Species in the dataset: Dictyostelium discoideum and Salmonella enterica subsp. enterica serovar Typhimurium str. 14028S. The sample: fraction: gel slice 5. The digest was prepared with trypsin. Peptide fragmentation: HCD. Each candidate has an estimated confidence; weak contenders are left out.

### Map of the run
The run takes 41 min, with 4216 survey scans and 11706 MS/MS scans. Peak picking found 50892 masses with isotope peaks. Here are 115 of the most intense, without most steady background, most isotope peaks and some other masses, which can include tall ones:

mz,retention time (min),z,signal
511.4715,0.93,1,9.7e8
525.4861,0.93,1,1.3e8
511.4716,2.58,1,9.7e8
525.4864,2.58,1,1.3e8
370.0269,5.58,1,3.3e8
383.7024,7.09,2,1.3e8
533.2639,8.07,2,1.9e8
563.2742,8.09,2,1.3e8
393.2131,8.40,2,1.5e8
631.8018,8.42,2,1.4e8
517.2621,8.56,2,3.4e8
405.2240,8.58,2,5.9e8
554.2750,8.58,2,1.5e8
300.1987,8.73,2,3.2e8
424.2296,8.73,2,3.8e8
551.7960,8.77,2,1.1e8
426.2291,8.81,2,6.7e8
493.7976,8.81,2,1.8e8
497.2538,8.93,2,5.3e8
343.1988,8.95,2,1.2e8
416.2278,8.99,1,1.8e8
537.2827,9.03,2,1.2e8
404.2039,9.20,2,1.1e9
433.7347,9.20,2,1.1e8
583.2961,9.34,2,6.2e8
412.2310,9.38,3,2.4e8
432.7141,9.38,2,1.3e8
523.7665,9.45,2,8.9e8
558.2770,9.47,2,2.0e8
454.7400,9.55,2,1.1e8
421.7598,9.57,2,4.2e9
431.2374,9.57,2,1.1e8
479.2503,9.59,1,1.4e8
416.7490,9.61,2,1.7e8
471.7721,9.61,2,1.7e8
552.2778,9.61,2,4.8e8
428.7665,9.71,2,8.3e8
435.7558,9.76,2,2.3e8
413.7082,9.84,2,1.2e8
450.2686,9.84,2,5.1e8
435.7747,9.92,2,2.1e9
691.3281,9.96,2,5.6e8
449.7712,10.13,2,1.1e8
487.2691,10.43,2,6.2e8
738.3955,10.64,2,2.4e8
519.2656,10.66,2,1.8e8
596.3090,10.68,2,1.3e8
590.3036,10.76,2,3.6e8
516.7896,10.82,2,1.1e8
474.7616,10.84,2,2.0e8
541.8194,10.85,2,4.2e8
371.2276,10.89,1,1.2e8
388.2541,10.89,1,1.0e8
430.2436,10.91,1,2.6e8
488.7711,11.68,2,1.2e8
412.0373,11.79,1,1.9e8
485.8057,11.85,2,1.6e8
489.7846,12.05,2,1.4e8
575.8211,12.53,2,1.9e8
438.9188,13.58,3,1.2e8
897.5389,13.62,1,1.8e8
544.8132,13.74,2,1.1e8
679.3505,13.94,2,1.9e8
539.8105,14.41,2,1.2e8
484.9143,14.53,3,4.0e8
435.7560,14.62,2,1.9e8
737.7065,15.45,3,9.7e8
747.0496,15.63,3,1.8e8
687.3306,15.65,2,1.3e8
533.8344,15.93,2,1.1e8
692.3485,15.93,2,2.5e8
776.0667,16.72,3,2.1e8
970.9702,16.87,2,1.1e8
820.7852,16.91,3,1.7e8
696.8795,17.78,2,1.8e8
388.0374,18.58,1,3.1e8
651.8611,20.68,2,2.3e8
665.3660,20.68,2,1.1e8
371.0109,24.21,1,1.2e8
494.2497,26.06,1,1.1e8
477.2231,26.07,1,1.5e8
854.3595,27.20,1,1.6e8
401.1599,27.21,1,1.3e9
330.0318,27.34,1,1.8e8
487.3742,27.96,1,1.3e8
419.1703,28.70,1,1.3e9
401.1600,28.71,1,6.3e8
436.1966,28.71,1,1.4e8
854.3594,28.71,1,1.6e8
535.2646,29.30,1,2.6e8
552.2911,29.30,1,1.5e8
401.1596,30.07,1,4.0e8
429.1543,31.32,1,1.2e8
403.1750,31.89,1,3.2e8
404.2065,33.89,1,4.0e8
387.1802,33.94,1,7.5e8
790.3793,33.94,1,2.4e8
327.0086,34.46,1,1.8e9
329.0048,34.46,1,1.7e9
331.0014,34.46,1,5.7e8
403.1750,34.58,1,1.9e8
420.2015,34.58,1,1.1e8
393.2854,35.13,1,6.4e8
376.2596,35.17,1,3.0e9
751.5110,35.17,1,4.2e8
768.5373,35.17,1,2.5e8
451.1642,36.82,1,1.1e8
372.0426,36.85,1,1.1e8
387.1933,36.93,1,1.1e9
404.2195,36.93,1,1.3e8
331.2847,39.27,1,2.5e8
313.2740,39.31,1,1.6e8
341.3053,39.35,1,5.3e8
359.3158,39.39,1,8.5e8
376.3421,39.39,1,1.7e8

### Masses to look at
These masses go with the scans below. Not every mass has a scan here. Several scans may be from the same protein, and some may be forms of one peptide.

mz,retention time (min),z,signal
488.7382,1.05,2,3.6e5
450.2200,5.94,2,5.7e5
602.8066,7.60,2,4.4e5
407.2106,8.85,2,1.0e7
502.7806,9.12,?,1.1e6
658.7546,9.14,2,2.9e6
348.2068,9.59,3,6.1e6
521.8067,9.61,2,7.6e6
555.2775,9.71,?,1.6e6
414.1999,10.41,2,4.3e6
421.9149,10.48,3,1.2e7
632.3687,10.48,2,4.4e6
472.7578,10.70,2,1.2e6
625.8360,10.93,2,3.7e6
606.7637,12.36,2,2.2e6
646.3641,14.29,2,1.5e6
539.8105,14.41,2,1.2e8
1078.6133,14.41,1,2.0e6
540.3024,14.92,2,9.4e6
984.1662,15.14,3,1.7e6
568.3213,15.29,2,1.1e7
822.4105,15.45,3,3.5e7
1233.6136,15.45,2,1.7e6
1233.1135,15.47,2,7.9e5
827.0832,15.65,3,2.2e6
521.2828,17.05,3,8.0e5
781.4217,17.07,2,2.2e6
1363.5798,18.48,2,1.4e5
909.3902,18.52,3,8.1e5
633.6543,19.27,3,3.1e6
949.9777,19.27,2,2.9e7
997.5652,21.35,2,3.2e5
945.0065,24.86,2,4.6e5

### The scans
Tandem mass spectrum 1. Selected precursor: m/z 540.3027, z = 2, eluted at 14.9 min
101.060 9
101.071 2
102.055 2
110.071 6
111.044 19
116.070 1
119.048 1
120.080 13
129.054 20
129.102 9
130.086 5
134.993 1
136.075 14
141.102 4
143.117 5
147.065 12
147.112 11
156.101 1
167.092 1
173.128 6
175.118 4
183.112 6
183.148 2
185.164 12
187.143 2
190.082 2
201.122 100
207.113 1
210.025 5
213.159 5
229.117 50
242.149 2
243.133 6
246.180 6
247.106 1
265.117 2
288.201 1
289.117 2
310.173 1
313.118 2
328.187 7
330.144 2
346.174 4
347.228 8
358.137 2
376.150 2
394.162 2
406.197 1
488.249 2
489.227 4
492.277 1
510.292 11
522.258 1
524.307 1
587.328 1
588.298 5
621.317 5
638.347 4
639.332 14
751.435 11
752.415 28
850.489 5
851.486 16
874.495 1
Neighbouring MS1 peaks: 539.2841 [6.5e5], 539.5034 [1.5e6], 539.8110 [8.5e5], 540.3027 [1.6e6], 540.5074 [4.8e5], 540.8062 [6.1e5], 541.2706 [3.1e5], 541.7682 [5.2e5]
Ions assigned: [(147.112, "y1 +K"), (246.180, "y2 +V"), (347.228, "y3 +T"), (510.292, "y4 +Y"), (639.332, "y5 +Q[Deamidated]"), (752.415, "y6 +L"), (851.486, "y7 +V"), (229.117, "b2 +DL"), (328.187, "b3 +V"), (129.102, "y1-18"), (130.086, "y1-17"), (492.277, "y4-18"), (621.317, "y5-18"), (310.173, "b3-18"), (201.122, "a2"), (185.164, "internal-LV-28"), (213.159, "internal-LV"), (243.133, "internal-LQ[Deamidated]"), (247.106, "internal-YT-18"), (265.117, "internal-YT"), (376.150, "internal-Q[Deamidated]YT-18"), (394.162, "internal-Q[Deamidated]YT"), (406.197, "internal-LQ[Deamidated]Y"), (136.075, "immonium Y")]
Best candidate: DLVLQ[Deamidated]YTVK
Match probability: 98%
Alternatives: none

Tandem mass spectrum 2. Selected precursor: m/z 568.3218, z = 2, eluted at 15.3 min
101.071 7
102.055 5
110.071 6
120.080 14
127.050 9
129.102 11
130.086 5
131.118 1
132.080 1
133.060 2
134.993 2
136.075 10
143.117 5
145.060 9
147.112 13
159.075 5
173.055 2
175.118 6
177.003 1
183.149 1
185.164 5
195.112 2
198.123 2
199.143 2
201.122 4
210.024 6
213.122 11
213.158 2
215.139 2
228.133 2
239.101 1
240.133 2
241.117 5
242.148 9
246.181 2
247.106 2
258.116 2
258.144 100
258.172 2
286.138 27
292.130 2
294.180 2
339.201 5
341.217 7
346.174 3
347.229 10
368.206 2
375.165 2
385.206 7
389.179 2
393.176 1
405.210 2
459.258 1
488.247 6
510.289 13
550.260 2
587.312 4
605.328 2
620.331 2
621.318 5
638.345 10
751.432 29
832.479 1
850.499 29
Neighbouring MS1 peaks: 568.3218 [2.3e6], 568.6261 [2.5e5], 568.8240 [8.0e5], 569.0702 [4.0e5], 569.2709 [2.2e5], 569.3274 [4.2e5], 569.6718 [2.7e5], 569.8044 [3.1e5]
Compared with scan 1, this peptide measures about 56.04 Da heavier. Shared peaks include scan 1's y1, y2, y3 and y4.
Ions assigned: [(147.112, "y1 +K"), (246.181, "y2 +V"), (347.229, "y3 +T"), (510.289, "y4 +Y"), (638.345, "y5 +Q"), (751.432, "y6 +L"), (850.499, "y7 +V"), (173.055, "b1 +[Carbamidomethyl]-D"), (286.138, "b2 +L"), (385.206, "b3 +V"), (129.102, "y1-18"), (130.086, "y1-17"), (620.331, "y5-18"), (621.318, "y5-17"), (145.060, "a1"), (258.144, "a2"), (185.164, "internal-LV-28"), (201.122, "internal-TV"), (213.158, "internal-LV"), (242.148, "internal-LQ"), (292.130, "internal-QY"), (341.217, "internal-VLQ"), (375.165, "internal-QYT-18"), (393.176, "internal-QYT"), (405.210, "internal-LQY"), (101.071, "immonium Q"), (136.075, "immonium Y")]
Best candidate: [Carbamidomethyl]-DLVLQYTVK
Match probability: 55%
Alternatives: D[Carbamidomethyl]LVLQYTVK (prob. 30%)
Positional isomers that this scan does not fully resolve.

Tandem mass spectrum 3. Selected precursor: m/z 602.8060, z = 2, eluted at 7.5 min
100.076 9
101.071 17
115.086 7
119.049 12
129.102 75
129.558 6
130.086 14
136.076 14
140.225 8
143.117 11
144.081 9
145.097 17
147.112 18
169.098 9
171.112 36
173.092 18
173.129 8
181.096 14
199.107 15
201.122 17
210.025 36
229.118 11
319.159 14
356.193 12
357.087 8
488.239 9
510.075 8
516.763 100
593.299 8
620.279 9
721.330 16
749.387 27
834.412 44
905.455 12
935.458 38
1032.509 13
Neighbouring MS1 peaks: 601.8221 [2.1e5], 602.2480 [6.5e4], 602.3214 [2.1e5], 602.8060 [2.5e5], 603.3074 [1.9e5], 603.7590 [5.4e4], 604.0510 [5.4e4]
Ions assigned: [(147.112, "y1 +K"), (620.279, "y5"), (721.330, "y6 +T"), (834.412, "y7 +I"), (935.458, "y8 +T"), (1032.509, "y9 +P"), (516.763, "y9^2"), (173.092, "b2 +AT"), (129.102, "y1-18"), (130.086, "y1-17"), (145.097, "a2"), (171.112, "internal-TP-28"), (181.096, "internal-TP-18"), (199.107, "internal-TP")]
Best candidate: ATPTITEETNK
Match probability: 95%
Alternatives: none

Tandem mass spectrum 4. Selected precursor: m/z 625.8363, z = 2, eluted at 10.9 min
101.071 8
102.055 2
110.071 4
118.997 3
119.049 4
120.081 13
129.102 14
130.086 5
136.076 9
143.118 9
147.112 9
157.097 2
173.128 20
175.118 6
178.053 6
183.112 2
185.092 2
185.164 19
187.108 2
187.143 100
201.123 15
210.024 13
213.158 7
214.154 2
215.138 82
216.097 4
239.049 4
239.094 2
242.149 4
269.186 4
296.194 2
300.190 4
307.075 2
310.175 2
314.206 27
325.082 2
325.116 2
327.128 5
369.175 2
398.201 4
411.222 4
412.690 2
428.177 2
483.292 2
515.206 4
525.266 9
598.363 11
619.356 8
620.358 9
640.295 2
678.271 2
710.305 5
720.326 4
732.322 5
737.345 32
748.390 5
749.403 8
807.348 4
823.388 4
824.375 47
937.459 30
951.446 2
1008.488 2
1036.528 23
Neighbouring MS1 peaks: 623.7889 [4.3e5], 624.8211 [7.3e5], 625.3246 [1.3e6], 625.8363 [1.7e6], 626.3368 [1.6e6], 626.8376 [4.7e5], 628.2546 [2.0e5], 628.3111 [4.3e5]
Ions assigned: [(147.112, "y1 +K"), (310.175, "y2 +Y"), (411.222, "y3 +T"), (525.266, "y4 +N"), (640.295, "y5 +D"), (737.345, "y6 +P"), (369.175, "y6^2"), (824.375, "y7 +S"), (412.690, "y7^2"), (937.459, "y8 +I"), (1036.528, "y9 +V"), (215.138, "b2 +TL"), (314.206, "b3 +V"), (129.102, "y1-18"), (130.086, "y1-17"), (807.348, "y7-17"), (296.194, "b3-18"), (187.143, "a2"), (157.097, "internal-SP-28"), (173.128, "internal-IS-28"), (183.112, "internal-IS-18"), (185.092, "internal-SP"), (185.164, "internal-LV-28"), (201.123, "internal-IS"), (213.158, "internal-LV"), (216.097, "internal-NT"), (300.190, "internal-VIS"), (327.128, "internal-PDN"), (428.177, "internal-PDNT"), (136.076, "immonium Y")]
Best candidate: TLVISPDNTYK
Match probability: 99%
Alternatives: none

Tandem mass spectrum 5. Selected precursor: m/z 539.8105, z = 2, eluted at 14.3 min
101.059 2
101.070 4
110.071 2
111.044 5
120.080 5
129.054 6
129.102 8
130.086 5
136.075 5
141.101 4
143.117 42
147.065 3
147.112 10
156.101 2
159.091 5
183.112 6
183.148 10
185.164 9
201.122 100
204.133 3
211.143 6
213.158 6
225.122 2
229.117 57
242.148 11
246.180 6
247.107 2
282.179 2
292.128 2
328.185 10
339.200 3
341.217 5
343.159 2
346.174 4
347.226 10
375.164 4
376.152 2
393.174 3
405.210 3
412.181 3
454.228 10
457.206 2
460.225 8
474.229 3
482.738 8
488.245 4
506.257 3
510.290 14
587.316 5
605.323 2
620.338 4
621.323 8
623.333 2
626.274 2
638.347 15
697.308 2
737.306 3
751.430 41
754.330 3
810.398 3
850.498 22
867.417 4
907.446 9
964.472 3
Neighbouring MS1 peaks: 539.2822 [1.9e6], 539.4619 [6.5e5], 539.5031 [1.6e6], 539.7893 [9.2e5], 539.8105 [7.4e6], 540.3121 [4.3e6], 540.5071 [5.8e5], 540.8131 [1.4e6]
Relative to scan 1, this peptide measures about 0.98 Da lighter. Shared peaks include that scan's b2, b3, y1, y2, y3 and y4. Moved by the same mass: scan 1's y5 to 638.347, y6 to 751.430, y7 to 850.498.
Ions assigned: [(147.112, "y1 +K"), (246.180, "y2 +V"), (347.226, "y3 +T"), (510.290, "y4 +Y"), (638.347, "y5 +Q"), (751.430, "y6 +L"), (850.498, "y7 +V"), (229.117, "b2 +DL"), (328.185, "b3 +V"), (129.102, "y1-18"), (130.086, "y1-17"), (620.338, "y5-18"), (621.323, "y5-17"), (201.122, "a2"), (185.164, "internal-LV-28"), (213.158, "internal-LV"), (242.148, "internal-LQ"), (292.128, "internal-QY"), (341.217, "internal-VLQ"), (375.164, "internal-QYT-18"), (393.174, "internal-QYT"), (405.210, "internal-LQY"), (506.257, "internal-LQYT"), (101.070, "immonium Q"), (136.075, "immonium Y")]
Best candidate: DLVLQYTVK
Match probability: 99%
Alternatives: none

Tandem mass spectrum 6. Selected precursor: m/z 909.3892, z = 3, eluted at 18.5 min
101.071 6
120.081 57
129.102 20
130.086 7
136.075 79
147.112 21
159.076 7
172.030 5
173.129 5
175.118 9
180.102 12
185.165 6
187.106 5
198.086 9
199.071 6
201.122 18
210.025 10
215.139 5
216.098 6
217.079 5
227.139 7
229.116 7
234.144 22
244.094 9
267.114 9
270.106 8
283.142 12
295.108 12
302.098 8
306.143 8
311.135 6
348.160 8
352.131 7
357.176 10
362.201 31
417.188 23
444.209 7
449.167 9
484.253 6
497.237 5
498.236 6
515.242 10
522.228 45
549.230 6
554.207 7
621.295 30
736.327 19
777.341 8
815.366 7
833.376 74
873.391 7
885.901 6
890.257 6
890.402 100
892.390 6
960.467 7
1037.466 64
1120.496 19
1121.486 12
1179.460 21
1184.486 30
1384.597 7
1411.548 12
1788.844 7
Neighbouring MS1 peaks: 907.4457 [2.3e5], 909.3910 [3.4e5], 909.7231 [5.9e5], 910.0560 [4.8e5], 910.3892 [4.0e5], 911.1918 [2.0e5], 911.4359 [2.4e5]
Ions assigned: [(147.112, "y1 +K"), (234.144, "y2 +S"), (362.201, "y4 +GA"), (522.228, "y5 +C[Carbamidomethyl]"), (621.295, "y6 +V"), (736.327, "y7 +D"), (833.376, "y8 +P"), (417.188, "y8^2"), (890.402, "y9 +G"), (1037.466, "y10 +F"), (1184.486, "y11 +M[Oxidation]"), (1384.597, "y13 +SI"), (229.116, "b2 +LD"), (357.176, "b3 +Q"), (444.209, "b4 +S"), (515.242, "b5 +A"), (777.341, "b7 +FD"), (1179.460, "b11"), (129.102, "y1-18"), (130.086, "y1-17"), (815.366, "y8-18"), (873.391, "y9-17"), (1120.496, "y11-64"), (497.237, "b5-18"), (1411.548, "b13-18"), (201.122, "a2"), (159.076, "internal-SA"), (198.086, "internal-QS-18"), (199.071, "internal-ES-18"), (216.098, "internal-QS"), (217.079, "internal-ES"), (267.114, "internal-M[Oxidation]F-28"), (270.106, "internal-GPD"), (295.108, "internal-M[Oxidation]F"), (302.098, "internal-DGE"), (306.143, "internal-SAF"), (352.131, "internal-M[Oxidation]FG"), (449.167, "internal-FDGE"), (101.071, "immonium Q"), (120.081, "immonium F"), (136.075, "immonium Y")]
Best candidate: LDQSAFDGESEYSIM[Oxidation]FGPDVC[Carbamidomethyl]GASK
Match probability: 99%
Alternatives: none

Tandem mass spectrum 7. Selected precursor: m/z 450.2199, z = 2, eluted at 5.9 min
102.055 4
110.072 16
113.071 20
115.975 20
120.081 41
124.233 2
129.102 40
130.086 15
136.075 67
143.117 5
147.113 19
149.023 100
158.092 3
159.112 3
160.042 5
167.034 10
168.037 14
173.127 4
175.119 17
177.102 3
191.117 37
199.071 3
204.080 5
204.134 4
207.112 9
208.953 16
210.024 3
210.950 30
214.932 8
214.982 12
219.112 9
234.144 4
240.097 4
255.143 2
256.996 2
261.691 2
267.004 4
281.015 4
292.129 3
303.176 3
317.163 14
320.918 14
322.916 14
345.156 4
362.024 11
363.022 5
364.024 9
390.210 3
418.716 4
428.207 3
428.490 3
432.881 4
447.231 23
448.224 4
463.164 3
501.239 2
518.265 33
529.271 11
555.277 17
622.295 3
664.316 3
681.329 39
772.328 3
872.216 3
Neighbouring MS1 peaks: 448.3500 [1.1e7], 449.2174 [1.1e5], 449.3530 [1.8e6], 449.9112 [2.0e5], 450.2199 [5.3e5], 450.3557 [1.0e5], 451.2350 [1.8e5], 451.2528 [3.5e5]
Ions assigned: [(175.119, "y1 +R"), (303.176, "y2 +Q"), (390.210, "y3 +S"), (447.231, "y4 +G"), (518.265, "y5 +A"), (681.329, "y6 +Y"), (219.112, "b2 +AF"), (158.092, "y1-17"), (501.239, "y5-17"), (191.117, "a2"), (292.129, "internal-YAG"), (120.081, "immonium F"), (136.075, "immonium Y")]
Best candidate: AFYAGSQR
Match probability: 99%
Alternatives: none

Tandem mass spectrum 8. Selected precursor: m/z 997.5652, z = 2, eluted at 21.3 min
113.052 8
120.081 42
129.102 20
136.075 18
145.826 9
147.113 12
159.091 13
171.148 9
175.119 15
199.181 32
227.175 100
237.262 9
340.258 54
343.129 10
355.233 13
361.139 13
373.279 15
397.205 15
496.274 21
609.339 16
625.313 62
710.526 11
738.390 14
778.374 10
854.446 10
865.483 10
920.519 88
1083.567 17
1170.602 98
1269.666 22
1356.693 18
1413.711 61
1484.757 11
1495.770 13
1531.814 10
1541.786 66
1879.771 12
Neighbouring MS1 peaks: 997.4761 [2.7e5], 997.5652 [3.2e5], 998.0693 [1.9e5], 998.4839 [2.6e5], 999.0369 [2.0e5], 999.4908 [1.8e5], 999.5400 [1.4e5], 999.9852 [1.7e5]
Ions assigned: [(175.119, "y1 +R"), (609.339, "y5"), (920.519, "y8 +PTI"), (1083.567, "y9 +Y"), (1170.602, "y10 +S"), (1269.666, "y11 +V"), (1356.693, "y12 +S"), (1413.711, "y13 +G"), (1484.757, "y14 +A"), (1541.786, "y15 +G"), (227.175, "b2 +IL"), (340.258, "b3 +I"), (199.181, "a2"), (355.233, "internal-ILGA"), (136.075, "immonium Y")]
Best candidate: ILILGAGSVSYPTISYLAR
Match probability: 99%
Alternatives: none

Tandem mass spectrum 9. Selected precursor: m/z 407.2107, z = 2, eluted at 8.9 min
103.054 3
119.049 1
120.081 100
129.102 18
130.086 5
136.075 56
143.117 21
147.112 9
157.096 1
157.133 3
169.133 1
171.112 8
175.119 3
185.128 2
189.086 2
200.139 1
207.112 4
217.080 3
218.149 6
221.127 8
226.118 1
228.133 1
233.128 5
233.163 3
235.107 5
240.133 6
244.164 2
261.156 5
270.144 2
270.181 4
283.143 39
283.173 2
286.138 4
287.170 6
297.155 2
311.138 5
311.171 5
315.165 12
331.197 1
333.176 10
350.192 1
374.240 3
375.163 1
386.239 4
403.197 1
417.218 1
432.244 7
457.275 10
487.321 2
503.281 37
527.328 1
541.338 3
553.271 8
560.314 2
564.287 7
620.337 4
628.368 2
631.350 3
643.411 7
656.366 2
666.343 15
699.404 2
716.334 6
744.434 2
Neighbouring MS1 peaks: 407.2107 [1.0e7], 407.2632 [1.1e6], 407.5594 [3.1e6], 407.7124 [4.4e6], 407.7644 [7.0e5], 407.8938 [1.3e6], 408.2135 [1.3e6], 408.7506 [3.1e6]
Ions assigned: [(147.112, "y1 +K"), (218.149, "y2 +A"), (333.176, "y3 +S[Formyl]"), (432.244, "y4 +V"), (503.281, "y5 +A"), (666.343, "y6 +Y"), (311.138, "b2 +FY"), (129.102, "y1-18"), (130.086, "y1-17"), (200.139, "y2-18"), (315.165, "y3-18"), (283.143, "a2"), (143.117, "internal-AV-28"), (171.112, "internal-AV"), (207.112, "internal-YA-28"), (235.107, "internal-YA"), (286.138, "internal-AVS[Formyl]"), (120.081, "immonium F"), (136.075, "immonium Y")]
Best candidate: FYAVS[Formyl]AK
Match probability: 90%
Alternatives: none

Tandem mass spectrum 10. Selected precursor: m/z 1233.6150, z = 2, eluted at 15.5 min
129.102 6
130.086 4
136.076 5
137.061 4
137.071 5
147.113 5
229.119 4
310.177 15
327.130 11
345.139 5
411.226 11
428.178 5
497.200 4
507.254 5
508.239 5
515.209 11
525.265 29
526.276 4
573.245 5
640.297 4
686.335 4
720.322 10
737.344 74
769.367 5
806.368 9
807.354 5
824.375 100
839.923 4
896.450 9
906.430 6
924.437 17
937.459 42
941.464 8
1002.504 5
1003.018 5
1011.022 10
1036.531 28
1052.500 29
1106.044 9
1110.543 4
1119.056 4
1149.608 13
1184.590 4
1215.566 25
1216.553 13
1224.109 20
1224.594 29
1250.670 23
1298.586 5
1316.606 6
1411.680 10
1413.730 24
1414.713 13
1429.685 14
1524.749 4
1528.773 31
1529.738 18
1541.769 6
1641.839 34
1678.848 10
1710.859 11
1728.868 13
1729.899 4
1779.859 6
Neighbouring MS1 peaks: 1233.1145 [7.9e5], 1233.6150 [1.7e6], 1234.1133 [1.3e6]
Ions assigned: [(147.113, "y1 +K"), (310.177, "y2 +Y"), (411.226, "y3 +T"), (525.265, "y4 +N"), (640.297, "y5 +D"), (737.344, "y6 +P"), (824.375, "y7 +S"), (937.459, "y8 +I"), (1036.531, "y9 +V"), (1149.608, "y10 +L"), (1250.670, "y11 +T"), (1413.730, "y12 +Y"), (1541.769, "y13 +Q"), (1678.848, "y14 +H"), (839.923, "y14^2"), (1779.859, "y15 +T"), (1011.022, "y17^2 +QL"), (1119.056, "y19^2 +TD"), (229.119, "b2 +VE"), (573.245, "b5 +TDQ"), (686.335, "b6 +L"), (924.437, "b8 +TH"), (1052.500, "b9 +Q"), (1215.566, "b10 +Y"), (1316.606, "b11 +T"), (1429.685, "b12 +L"), (1528.773, "b13 +V"), (1641.839, "b14 +I"), (1728.868, "b15 +S"), (129.102, "y1-18"), (130.086, "y1-17"), (507.254, "y4-18"), (508.239, "y4-17"), (720.322, "y6-17"), (806.368, "y7-18"), (807.354, "y7-17"), (1524.749, "y13-17"), (1002.504, "y17-17^2"), (1110.543, "y19-17^2"), (769.367, "b7-18"), (906.430, "b8-18"), (1298.586, "b11-18"), (1411.680, "b12-18"), (1710.859, "b15-18"), (896.450, "a8"), (1224.109, "precursor-18^2"), (1224.594, "precursor-17^2"), (327.130, "internal-PDN"), (345.139, "internal-TDQ"), (428.178, "internal-PDNT"), (136.076, "immonium Y")]
Best candidate: VETDQLTHQYTLVISPDNTYK picked at isotope +1
Match probability: 99%
Alternatives: none

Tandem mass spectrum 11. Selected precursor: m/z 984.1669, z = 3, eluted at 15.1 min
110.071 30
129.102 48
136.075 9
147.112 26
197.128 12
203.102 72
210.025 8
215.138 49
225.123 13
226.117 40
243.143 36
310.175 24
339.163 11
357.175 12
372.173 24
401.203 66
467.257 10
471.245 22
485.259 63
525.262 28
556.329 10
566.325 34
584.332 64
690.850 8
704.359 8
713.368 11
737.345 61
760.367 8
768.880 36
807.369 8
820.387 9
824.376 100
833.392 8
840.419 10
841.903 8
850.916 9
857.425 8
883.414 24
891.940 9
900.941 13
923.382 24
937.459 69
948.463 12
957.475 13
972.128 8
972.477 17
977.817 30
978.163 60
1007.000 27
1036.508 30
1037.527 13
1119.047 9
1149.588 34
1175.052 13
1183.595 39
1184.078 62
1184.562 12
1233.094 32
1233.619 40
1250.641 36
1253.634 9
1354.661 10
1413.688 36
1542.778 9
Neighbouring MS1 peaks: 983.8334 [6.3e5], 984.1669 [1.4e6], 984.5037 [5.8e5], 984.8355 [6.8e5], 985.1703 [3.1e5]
Ions assigned: [(147.112, "y1 +K"), (310.175, "y2 +Y"), (525.262, "y4 +NT"), (737.345, "y6 +PD"), (824.376, "y7 +S"), (937.459, "y8 +I"), (1036.508, "y9 +V"), (1149.588, "y10 +L"), (1250.641, "y11 +T"), (1119.047, "y19^2"), (1183.595, "y20^2 +E"), (1233.094, "y21^2 +V"), (357.175, "b3 +EIN"), (243.143, "b4^2 +K"), (584.332, "b5 +V"), (713.368, "b6 +E"), (768.880, "b13^2"), (900.941, "b15^2 +YT"), (957.475, "b16^2 +L"), (1007.000, "b17^2 +V"), (129.102, "y1-18"), (1233.619, "y11-17"), (1175.052, "y20-17^2"), (225.123, "b2-18"), (339.163, "b3-18"), (467.257, "b4-18"), (566.325, "b5-18"), (1253.634, "b11-18"), (760.367, "b13-17^2"), (841.903, "b14-17^2"), (891.940, "b15-18^2"), (948.463, "b16-18^2"), (215.138, "a2"), (977.817, "precursor-18^3"), (978.163, "precursor-17^3"), (110.071, "immonium H"), (136.075, "immonium Y")]
Best candidate: EINKVETDQLTHQYTLVISPDNTYK picked at isotope +1
Match probability: 99%
Alternatives: none

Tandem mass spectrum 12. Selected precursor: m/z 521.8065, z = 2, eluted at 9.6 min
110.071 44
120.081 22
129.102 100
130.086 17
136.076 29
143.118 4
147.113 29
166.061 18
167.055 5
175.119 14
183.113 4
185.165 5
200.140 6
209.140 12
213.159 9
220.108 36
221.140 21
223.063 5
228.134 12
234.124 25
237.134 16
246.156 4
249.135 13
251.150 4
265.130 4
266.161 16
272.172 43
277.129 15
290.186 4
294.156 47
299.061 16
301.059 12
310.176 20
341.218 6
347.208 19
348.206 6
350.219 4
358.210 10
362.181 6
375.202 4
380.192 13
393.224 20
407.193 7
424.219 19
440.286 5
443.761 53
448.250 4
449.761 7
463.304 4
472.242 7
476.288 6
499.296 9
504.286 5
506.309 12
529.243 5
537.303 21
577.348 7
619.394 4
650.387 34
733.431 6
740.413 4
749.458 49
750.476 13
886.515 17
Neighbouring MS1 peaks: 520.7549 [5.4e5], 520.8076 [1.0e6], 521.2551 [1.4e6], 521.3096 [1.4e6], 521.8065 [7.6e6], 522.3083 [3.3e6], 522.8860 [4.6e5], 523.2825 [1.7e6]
Ions assigned: [(147.113, "y1 +K"), (310.176, "y2 +Y"), (424.219, "y3 +N"), (537.303, "y4 +L"), (650.387, "y5 +I"), (749.458, "y6 +V"), (886.515, "y7 +H"), (443.761, "y7^2"), (294.156, "b2 +[Carbamidomethyl]-VH"), (393.224, "b3 +V"), (506.309, "b4 +I"), (619.394, "b5 +L"), (733.431, "b6 +N"), (130.086, "y1-17"), (407.193, "y3-17"), (129.102, "a1"), (266.161, "a2"), (185.165, "internal-VI-28"), (200.140, "internal-LN-28"), (209.140, "internal-HV-28"), (213.159, "internal-VI"), (228.134, "internal-LN"), (237.134, "internal-HV"), (341.218, "internal-ILN"), (350.219, "internal-HVI"), (440.286, "internal-VILN"), (463.304, "internal-HVIL"), (110.071, "immonium H"), (136.076, "immonium Y")]
Best candidate: [Carbamidomethyl]-VHVILNYK
Match probability: 85%
Alternatives: none

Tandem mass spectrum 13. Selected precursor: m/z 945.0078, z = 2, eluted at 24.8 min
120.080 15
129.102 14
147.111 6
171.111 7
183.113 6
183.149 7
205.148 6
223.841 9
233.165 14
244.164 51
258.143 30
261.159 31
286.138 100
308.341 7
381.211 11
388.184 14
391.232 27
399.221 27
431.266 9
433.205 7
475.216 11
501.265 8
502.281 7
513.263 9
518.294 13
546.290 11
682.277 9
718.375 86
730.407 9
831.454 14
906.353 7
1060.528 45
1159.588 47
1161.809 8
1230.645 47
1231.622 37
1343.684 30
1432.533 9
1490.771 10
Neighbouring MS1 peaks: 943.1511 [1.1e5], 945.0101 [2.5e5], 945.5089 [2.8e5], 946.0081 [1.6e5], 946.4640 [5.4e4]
Ions assigned: [(147.111, "y1 +K"), (244.164, "y2 +P"), (391.232, "y3 +F"), (718.375, "y6 +PTE"), (831.454, "y7 +L"), (1060.528, "y9 +DN"), (1159.588, "y10 +V"), (1230.645, "y11 +A"), (1490.771, "y13 +FL"), (286.138, "b3 +DGI"), (399.221, "b4 +L"), (546.290, "b5 +F"), (730.407, "b7 +LA"), (129.102, "y1-18"), (381.211, "b4-18"), (258.143, "a3"), (518.294, "a5"), (171.111, "internal-GI"), (233.165, "internal-LF-28"), (261.159, "internal-LF"), (431.266, "internal-GILF"), (475.216, "internal-PTEF"), (120.080, "immonium F")]
Best candidate: DGILFLAVDNLPTEFPK
Match probability: 99%
Alternatives: none

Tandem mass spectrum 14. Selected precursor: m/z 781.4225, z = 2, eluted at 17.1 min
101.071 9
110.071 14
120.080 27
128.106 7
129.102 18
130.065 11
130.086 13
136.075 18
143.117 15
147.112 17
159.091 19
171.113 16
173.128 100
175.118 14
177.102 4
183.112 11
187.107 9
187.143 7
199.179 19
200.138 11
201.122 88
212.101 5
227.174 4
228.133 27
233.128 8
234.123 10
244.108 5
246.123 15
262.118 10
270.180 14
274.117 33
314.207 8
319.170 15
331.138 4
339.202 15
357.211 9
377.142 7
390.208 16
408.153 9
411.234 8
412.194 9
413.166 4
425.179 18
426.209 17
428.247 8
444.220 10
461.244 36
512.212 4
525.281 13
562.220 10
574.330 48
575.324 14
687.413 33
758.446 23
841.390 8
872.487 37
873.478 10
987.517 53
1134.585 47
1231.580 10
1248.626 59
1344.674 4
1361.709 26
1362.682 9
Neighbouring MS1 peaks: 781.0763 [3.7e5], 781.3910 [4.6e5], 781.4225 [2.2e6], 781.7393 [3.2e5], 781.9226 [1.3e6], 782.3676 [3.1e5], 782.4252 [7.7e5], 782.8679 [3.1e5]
Ions assigned: [(175.118, "y1 +R"), (319.170, "y3 +GS"), (390.208, "y4 +A"), (461.244, "y5 +A"), (574.330, "y6 +I"), (687.413, "y7 +I"), (758.446, "y8 +A"), (872.487, "y9 +N"), (987.517, "y10 +D"), (1134.585, "y11 +F"), (1248.626, "y12 +N"), (1361.709, "y13 +I"), (201.122, "b2 +TV"), (314.207, "b3 +I"), (428.247, "b4 +N"), (444.220, "y5-17"), (1344.674, "y13-17"), (183.112, "b2-18"), (173.128, "a2"), (199.179, "internal-II-28"), (200.138, "internal-IN-28"), (227.174, "internal-II"), (228.133, "internal-IN"), (234.123, "internal-NF-28"), (262.118, "internal-NF"), (377.142, "internal-NFD"), (120.080, "immonium F")]
Best candidate: TVINFDNAIIAAGSR
Match probability: 99%
Alternatives: none

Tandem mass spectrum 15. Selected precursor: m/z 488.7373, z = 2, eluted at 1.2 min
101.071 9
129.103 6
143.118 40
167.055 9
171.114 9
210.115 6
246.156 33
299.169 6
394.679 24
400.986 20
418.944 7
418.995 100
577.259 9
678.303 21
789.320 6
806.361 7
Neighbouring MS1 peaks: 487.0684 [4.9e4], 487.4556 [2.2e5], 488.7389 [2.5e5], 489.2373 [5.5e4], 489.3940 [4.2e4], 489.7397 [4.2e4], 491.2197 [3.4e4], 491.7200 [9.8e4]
Ions assigned: [(246.156, "y2 +AR"), (577.259, "y5 +SED"), (678.303, "y6 +T"), (806.361, "y7 +Q"), (171.114, "b2 +GI"), (299.169, "b3 +Q"), (394.679, "y7-18^2"), (143.118, "a2"), (101.071, "immonium Q")]
Best candidate: GIQTSEDAR
Match probability: 99%
Alternatives: none

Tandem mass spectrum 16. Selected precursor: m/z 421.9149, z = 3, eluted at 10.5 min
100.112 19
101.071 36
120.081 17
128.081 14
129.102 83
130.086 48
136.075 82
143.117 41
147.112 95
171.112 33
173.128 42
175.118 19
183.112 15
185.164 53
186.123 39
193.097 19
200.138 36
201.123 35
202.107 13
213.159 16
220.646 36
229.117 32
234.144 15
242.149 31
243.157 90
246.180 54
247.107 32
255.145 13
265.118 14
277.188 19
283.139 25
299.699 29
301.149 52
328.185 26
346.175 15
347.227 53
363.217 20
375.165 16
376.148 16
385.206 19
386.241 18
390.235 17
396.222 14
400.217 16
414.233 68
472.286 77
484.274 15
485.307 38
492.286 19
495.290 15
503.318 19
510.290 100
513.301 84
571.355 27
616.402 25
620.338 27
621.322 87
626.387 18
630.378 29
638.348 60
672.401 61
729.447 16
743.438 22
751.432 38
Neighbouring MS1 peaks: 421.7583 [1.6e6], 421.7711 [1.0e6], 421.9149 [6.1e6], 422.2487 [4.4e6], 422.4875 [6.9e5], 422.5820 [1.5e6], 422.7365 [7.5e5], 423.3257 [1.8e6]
Relative to scan 5, the neutral mass is about 185.12 Da heavier. The peaks in common include scan 5's y1, y2, y3, y4, y5 and y6. Shifted by that mass: scan 5's b2 to 414.233 (b4 here), b3 to 513.301 (b5 here).
Ions assigned: [(147.112, "y1 +K"), (246.180, "y2 +V"), (347.227, "y3 +T"), (510.290, "y4 +Y"), (638.348, "y5 +Q"), (751.432, "y6 +L"), (186.123, "b2 +GK"), (301.149, "b3 +D"), (414.233, "b4 +L"), (513.301, "b5 +V"), (626.387, "b6 +L"), (129.102, "y1-18"), (130.086, "y1-17"), (620.338, "y5-18"), (621.322, "y5-17"), (283.139, "b3-18"), (396.222, "b4-18"), (495.290, "b5-18"), (386.241, "a4"), (485.307, "a5"), (173.128, "internal-TV-28"), (183.112, "internal-TV-18"), (185.164, "internal-LV-28"), (201.123, "internal-TV"), (213.159, "internal-LV"), (229.117, "internal-DL"), (242.149, "internal-LQ"), (247.107, "internal-YT-18"), (265.118, "internal-YT"), (328.185, "internal-DLV"), (101.071, "immonium Q"), (136.075, "immonium Y")]
Best candidate: GKDLVLQYTVK
Match probability: 99%
Alternatives: none
Likely also present: VATVSLPR (2+, m/z 421.76): b2 171.112, y1 175.118, y4 472.286, y5 571.355, y6 672.401, y7 743.438

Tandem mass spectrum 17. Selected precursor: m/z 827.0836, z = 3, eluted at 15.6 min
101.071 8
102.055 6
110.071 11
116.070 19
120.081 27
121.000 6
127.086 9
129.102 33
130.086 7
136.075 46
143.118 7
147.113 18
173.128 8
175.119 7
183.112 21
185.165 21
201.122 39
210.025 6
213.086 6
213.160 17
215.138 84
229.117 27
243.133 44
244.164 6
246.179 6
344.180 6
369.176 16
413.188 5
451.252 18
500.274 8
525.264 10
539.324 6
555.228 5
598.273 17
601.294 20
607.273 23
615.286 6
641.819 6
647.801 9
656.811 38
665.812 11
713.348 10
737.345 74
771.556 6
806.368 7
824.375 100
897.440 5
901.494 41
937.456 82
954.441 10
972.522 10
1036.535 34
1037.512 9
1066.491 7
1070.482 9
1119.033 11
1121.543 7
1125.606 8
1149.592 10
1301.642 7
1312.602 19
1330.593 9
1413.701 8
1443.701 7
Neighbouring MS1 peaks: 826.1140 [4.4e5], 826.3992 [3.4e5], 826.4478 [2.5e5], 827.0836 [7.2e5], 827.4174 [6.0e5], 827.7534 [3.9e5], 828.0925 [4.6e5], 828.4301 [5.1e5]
Compared with scan 4, the neutral mass is about 1228.57 Da heavier. Shared peaks include that scan's y1, y4, y6, y6^2, y7, y8 and y9. Shifted by that mass: that scan's b2 to 1443.701 (b12 here).
Ions assigned: [(147.113, "y1 +K"), (525.264, "y4 +NTY"), (737.345, "y6 +PD"), (369.176, "y6^2"), (824.375, "y7 +S"), (937.456, "y8 +I"), (1036.535, "y9 +V"), (1149.592, "y10 +L"), (1413.701, "y12 +YT"), (1119.033, "y19^2"), (243.133, "b2 +VE[Methyl]"), (344.180, "b3 +T"), (1066.491, "b9"), (615.286, "b10^2 +Y"), (665.812, "b11^2 +T"), (1443.701, "b12 +L"), (129.102, "y1-18"), (130.086, "y1-17"), (806.368, "y7-18"), (1312.602, "b11-18"), (656.811, "b11-18^2"), (713.348, "b12-18^2"), (215.138, "a2"), (173.128, "internal-IS-28"), (183.112, "internal-IS-18"), (185.165, "internal-LV-28"), (201.122, "internal-IS"), (213.086, "internal-PD"), (213.160, "internal-LV"), (101.071, "immonium Q"), (110.071, "immonium H"), (136.075, "immonium Y")]
Best candidate: VE[Methyl]TDQLTHQYTLVISPDNTYK
Match probability: 85%
Alternatives: none

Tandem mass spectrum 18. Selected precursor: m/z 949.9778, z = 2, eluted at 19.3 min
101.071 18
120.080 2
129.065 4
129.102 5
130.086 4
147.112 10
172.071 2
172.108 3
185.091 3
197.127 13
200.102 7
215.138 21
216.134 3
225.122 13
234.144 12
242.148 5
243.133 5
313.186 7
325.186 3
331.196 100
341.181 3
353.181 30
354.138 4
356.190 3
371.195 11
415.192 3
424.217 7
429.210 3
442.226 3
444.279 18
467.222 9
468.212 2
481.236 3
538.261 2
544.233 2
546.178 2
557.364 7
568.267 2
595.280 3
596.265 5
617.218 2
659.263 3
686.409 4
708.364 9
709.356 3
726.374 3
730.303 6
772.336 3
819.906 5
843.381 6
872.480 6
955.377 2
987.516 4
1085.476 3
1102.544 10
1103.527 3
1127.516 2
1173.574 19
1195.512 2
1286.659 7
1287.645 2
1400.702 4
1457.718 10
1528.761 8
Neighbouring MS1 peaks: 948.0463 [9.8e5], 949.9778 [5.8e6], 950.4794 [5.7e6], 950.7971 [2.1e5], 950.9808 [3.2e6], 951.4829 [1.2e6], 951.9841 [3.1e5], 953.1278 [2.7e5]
Ions assigned: [(147.112, "y1 +K"), (234.144, "y2 +S"), (331.196, "y3 +P"), (444.279, "y4 +L"), (557.364, "y5 +L"), (686.409, "y6 +E"), (872.480, "y7 +W"), (987.516, "y8 +D"), (1102.544, "y9 +D"), (1173.574, "y10 +A"), (1286.659, "y11 +L"), (1400.702, "y12 +N"), (1457.718, "y13 +G"), (1528.761, "y14 +A"), (243.133, "b2 +EI"), (371.195, "b3 +Q"), (442.226, "b4 +A"), (726.374, "b7 +GNL"), (129.102, "y1-18"), (130.086, "y1-17"), (216.134, "y2-18"), (313.186, "y3-18"), (819.906, "y15-18^2"), (225.122, "b2-18"), (353.181, "b3-18"), (424.217, "b4-18"), (481.236, "b5-18"), (595.280, "b6-18"), (596.265, "b6-17"), (708.364, "b7-18"), (709.356, "b7-17"), (215.138, "a2"), (129.065, "internal-AG"), (172.071, "internal-GN"), (172.108, "internal-QA-28"), (185.091, "internal-PS"), (200.102, "internal-QA"), (242.148, "internal-IQ"), (356.190, "internal-AGNL"), (429.210, "internal-WEL"), (546.178, "internal-DDWE"), (101.071, "immonium Q")]
Best candidate: EIQAGNLADDWELLPSK
Match probability: 99%
Alternatives: none

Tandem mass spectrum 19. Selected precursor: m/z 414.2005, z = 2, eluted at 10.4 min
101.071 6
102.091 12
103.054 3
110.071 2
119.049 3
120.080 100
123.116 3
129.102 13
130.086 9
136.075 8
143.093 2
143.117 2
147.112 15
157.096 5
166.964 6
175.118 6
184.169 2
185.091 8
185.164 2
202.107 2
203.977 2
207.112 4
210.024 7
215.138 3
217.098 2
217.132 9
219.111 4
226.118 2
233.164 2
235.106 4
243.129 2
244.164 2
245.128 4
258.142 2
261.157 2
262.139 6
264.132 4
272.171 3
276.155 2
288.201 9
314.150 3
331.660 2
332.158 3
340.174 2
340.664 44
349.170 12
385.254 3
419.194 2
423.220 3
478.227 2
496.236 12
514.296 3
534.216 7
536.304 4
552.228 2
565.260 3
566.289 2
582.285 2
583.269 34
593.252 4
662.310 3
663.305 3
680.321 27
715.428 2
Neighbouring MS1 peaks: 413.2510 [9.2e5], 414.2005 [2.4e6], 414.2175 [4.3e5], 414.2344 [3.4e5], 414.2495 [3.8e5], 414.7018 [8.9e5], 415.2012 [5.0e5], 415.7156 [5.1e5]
Ions assigned: [(147.112, "y1 +K"), (262.139, "y2 +N[Deamidated]"), (349.170, "y3 +S"), (496.236, "y4 +F"), (583.269, "y5 +S"), (680.321, "y6 +P"), (340.664, "y6^2"), (245.128, "b2 +FP"), (332.158, "b3 +S"), (129.102, "y1-18"), (130.086, "y1-17"), (478.227, "y4-18"), (565.260, "y5-18"), (662.310, "y6-18"), (331.660, "y6-18^2"), (314.150, "b3-18"), (217.132, "a2"), (157.096, "internal-PS-28"), (185.091, "internal-PS"), (207.112, "internal-SF-28"), (235.106, "internal-SF"), (534.216, "internal-PSFSN[Deamidated]"), (120.080, "immonium F")]
Best candidate: FPSFSN[Deamidated]K
Match probability: 99%
Alternatives: none

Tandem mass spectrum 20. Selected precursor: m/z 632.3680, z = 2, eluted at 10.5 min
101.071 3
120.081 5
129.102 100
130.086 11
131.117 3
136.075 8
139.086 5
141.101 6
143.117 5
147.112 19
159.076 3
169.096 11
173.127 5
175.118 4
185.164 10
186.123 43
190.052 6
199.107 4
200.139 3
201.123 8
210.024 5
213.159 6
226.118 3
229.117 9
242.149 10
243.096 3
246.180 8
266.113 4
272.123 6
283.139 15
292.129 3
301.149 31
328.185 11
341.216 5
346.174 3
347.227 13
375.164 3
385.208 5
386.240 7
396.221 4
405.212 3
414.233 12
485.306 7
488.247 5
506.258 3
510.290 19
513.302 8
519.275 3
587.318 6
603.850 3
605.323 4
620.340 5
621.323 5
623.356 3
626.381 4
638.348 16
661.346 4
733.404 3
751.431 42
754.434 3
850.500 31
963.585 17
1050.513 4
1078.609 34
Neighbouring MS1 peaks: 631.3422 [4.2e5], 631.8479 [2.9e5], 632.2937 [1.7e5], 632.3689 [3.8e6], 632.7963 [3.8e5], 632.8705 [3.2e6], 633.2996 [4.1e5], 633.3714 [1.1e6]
The same neutral mass as scan 16, at another charge and at about the same time. Recurring here: that scan's b5, b6, y1, y2, y3, y4, y5 and y6.
Ions assigned: [(147.112, "y1 +K"), (246.180, "y2 +V"), (347.227, "y3 +T"), (510.290, "y4 +Y"), (638.348, "y5 +Q"), (751.431, "y6 +L"), (850.500, "y7 +V"), (963.585, "y8 +L"), (1078.609, "y9 +D"), (603.850, "y10^2 +K"), (186.123, "b2 +GK"), (301.149, "b3 +D"), (414.233, "b4 +L"), (513.302, "b5 +V"), (626.381, "b6 +L"), (129.102, "y1-18"), (130.086, "y1-17"), (620.340, "y5-18"), (621.323, "y5-17"), (169.096, "b2-17"), (283.139, "b3-18"), (396.221, "b4-18"), (386.240, "a4"), (485.306, "a5"), (623.356, "precursor-18^2"), (173.127, "internal-TV-28"), (185.164, "internal-LV-28"), (201.123, "internal-TV"), (213.159, "internal-LV"), (229.117, "internal-DL"), (242.149, "internal-LQ"), (292.129, "internal-QY"), (328.185, "internal-DLV"), (341.216, "internal-VLQ"), (405.212, "internal-LQY"), (506.258, "internal-LQYT"), (101.071, "immonium Q"), (136.075, "immonium Y")]
Best candidate: GKDLVLQYTVK
Match probability: 99%
Alternatives: none

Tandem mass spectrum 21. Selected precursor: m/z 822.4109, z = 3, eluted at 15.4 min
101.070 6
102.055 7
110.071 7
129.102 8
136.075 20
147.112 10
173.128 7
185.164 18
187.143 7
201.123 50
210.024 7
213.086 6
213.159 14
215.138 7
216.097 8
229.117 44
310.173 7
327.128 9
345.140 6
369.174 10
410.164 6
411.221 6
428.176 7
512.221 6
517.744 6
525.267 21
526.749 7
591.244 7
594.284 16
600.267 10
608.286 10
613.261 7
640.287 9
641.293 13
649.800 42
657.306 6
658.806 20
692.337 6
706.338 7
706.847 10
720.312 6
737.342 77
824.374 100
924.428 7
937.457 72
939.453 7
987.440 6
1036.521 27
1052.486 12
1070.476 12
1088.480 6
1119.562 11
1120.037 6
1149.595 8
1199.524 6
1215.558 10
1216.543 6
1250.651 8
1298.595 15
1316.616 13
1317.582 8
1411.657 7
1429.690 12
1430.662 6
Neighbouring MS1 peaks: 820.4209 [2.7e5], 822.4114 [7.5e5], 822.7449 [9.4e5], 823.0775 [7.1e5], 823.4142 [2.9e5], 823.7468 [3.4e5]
Against scan 17, the neutral mass is about 14.02 Da lighter. Shared peaks include that scan's y1, y4, y6, y6^2, y7, y8, y9 and y10. Moved by the same mass, divided by the ion's charge: that scan's b2 to 229.117, b9 to 1052.486, b10^2 to 608.286, b11^2 to 658.806, b12 to 1429.690.
Ions assigned: [(147.112, "y1 +K"), (310.173, "y2 +Y"), (411.221, "y3 +T"), (525.267, "y4 +N"), (640.287, "y5 +D"), (737.342, "y6 +P"), (369.174, "y6^2"), (824.374, "y7 +S"), (937.457, "y8 +I"), (1036.521, "y9 +V"), (1149.595, "y10 +L"), (1250.651, "y11 +T"), (229.117, "b2 +VE"), (924.428, "b8"), (1052.486, "b9 +Q"), (526.749, "b9^2"), (1215.558, "b10 +Y"), (608.286, "b10^2"), (1316.616, "b11 +T"), (658.806, "b11^2"), (1429.690, "b12 +L"), (129.102, "y1-18"), (720.312, "y6-17"), (517.744, "b9-18^2"), (1298.595, "b11-18"), (649.800, "b11-18^2"), (1411.657, "b12-18"), (706.338, "b12-18^2"), (706.847, "b12-17^2"), (201.123, "a2"), (185.164, "internal-LV-28"), (187.143, "internal-LT-28"), (213.086, "internal-PD"), (213.159, "internal-LV"), (215.138, "internal-LT"), (216.097, "internal-NT"), (327.128, "internal-PDN"), (345.140, "internal-TDQ"), (428.176, "internal-PDNT"), (101.070, "immonium Q"), (102.055, "immonium E"), (110.071, "immonium H"), (136.075, "immonium Y")]
Best candidate: VETDQLTHQYTLVISPDNTYK
Match probability: 99%
Alternatives: none

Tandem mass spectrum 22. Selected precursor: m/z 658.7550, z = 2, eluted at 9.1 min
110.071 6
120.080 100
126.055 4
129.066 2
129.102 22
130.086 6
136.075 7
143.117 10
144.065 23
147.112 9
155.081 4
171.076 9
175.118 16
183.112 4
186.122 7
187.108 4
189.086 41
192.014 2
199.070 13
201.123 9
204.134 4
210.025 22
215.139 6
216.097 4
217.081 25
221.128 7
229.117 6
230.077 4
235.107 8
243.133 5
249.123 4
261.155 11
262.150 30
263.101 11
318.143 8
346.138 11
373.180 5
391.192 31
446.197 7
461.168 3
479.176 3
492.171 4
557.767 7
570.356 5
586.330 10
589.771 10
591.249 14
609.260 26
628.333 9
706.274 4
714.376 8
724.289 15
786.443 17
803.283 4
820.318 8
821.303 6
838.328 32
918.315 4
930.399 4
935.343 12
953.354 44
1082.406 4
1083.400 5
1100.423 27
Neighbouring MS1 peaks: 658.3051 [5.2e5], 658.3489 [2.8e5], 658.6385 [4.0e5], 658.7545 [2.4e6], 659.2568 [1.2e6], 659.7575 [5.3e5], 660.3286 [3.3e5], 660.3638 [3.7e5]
Ions assigned: [(175.118, "y1 +R"), (262.150, "y2 +S"), (391.192, "y3 +E"), (609.260, "y4 +W[Dioxidation]"), (724.289, "y5 +D"), (838.328, "y6 +N"), (953.354, "y7 +D"), (1100.423, "y8 +F"), (217.081, "b2 +DT"), (479.176, "b4 +FD"), (373.180, "y3-18"), (591.249, "y4-18"), (706.274, "y5-18"), (820.318, "y6-18"), (821.303, "y6-17"), (935.343, "y7-18"), (1082.406, "y8-18"), (1083.400, "y8-17"), (199.070, "b2-18"), (346.138, "b3-18"), (461.168, "b4-18"), (189.086, "a2"), (221.128, "internal-TF-28"), (230.077, "internal-DN"), (235.107, "internal-FD-28"), (249.123, "internal-TF"), (263.101, "internal-FD"), (492.171, "internal-FDND"), (120.080, "immonium F")]
Best candidate: DTFDNDW[Dioxidation]ESR
Match probability: 90%
Alternatives: none

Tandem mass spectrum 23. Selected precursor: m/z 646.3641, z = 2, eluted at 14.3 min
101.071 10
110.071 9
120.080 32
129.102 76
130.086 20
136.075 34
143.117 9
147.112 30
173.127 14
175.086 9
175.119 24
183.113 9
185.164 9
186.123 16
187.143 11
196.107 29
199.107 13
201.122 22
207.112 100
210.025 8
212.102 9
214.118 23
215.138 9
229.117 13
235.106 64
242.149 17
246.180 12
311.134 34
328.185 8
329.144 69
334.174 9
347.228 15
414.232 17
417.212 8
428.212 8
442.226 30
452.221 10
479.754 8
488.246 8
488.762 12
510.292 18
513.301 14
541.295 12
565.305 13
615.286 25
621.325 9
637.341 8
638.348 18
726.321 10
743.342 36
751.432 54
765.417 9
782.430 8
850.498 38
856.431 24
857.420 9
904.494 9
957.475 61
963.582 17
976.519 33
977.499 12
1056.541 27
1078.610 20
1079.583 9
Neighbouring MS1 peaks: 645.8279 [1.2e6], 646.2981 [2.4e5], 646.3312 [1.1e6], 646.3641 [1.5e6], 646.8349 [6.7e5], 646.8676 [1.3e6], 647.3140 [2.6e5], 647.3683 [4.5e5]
Against scan 16, the neutral mass is about 27.99 Da heavier. Shared peaks include scan 16's y1, y2, y3, y4, y5 and y6. Moved by the same mass: scan 16's b2 to 214.118, b3 to 329.144, b4 to 442.226, b5 to 541.295.
Ions assigned: [(147.112, "y1 +K"), (246.180, "y2 +V"), (347.228, "y3 +T"), (510.292, "y4 +Y"), (638.348, "y5 +Q"), (751.432, "y6 +L"), (850.498, "y7 +V"), (963.582, "y8 +L"), (1078.610, "y9 +D"), (214.118, "b2 +[Formyl]-GK"), (329.144, "b3 +D"), (442.226, "b4 +L"), (541.295, "b5 +V"), (782.430, "b7 +LQ"), (129.102, "y1-18"), (130.086, "y1-17"), (621.325, "y5-17"), (196.107, "b2-18"), (311.134, "b3-18"), (765.417, "b7-17"), (186.123, "a2"), (414.232, "a4"), (513.301, "a5"), (328.185, "internal-DLV"), (101.071, "immonium Q"), (136.075, "immonium Y")]
Best candidate: [Formyl]-GKDLVLQYTVK
Match probability: 85%
Alternatives: GK[Formyl]DLVLQYTVK (prob. 5%)
Positional isomers that this scan does not fully resolve.

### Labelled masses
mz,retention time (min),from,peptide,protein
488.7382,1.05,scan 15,GIQTSEDAR,crtA
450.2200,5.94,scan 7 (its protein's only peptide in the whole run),AFYAGSQR,modA (rests on one peptide)
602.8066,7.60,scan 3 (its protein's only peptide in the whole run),ATPTITEETNK,mpp10 (rests on one peptide)
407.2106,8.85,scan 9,FYAVS[Formyl]AK,crtA
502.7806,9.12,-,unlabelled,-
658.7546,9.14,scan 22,DTFDNDW[Dioxidation]ESR,crtA
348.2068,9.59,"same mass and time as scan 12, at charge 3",[Carbamidomethyl]-VHVILNYK,crtA
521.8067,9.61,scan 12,[Carbamidomethyl]-VHVILNYK,crtA
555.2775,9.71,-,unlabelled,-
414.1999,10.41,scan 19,FPSFSN[Deamidated]K,crtA
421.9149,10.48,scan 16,GKDLVLQYTVK,crtA
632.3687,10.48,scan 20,GKDLVLQYTVK,crtA
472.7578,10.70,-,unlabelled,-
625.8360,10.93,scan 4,TLVISPDNTYK,crtA
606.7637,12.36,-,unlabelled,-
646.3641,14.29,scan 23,[Formyl]-GKDLVLQYTVK (site uncertain),crtA
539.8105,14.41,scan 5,DLVLQYTVK,crtA
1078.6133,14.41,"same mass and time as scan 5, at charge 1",DLVLQYTVK,crtA
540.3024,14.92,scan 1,DLVLQ[Deamidated]YTVK,crtA
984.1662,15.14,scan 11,EINKVETDQLTHQYTLVISPDNTYK picked at isotope +1,crtA
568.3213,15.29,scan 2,[Carbamidomethyl]-DLVLQYTVK (site uncertain),crtA
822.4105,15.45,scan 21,VETDQLTHQYTLVISPDNTYK,crtA
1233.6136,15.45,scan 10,VETDQLTHQYTLVISPDNTYK picked at isotope +1,crtA
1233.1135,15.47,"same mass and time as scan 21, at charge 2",VETDQLTHQYTLVISPDNTYK,crtA
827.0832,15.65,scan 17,VE[Methyl]TDQLTHQYTLVISPDNTYK,crtA
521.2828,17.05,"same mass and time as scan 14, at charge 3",TVINFDNAIIAAGSR,lpdA
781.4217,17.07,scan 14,TVINFDNAIIAAGSR,lpdA
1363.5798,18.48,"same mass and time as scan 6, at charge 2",LDQSAFDGESEYSIM[Oxidation]FGPDVC[Carbamidomethyl]GASK,crtA
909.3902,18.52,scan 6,LDQSAFDGESEYSIM[Oxidation]FGPDVC[Carbamidomethyl]GASK,crtA
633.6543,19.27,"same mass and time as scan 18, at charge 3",EIQAGNLADDWELLPSK,crtA
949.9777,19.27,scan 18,EIQAGNLADDWELLPSK,crtA
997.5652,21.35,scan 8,ILILGAGSVSYPTISYLAR,aass
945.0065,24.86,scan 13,DGILFLAVDNLPTEFPK,aass

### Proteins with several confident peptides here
- Scans 1, 2, 4, 5, 6, 9, 10, 11, 12, 15, 16, 17, 18, 19, 20, 21, 22 and 23: 12 peptides of Calreticulin (crtA, Q23858). These scans cover residues 25-34, 65-98, 117-141, 143-150, 159-183 and 190-206 of its 424 residues.
- Scans 8 and 13: 2 peptides of Aminoadipic semialdehyde synthase (aass, Q54P64). These scans cover residues 370-386 and 454-472 of its 909 residues.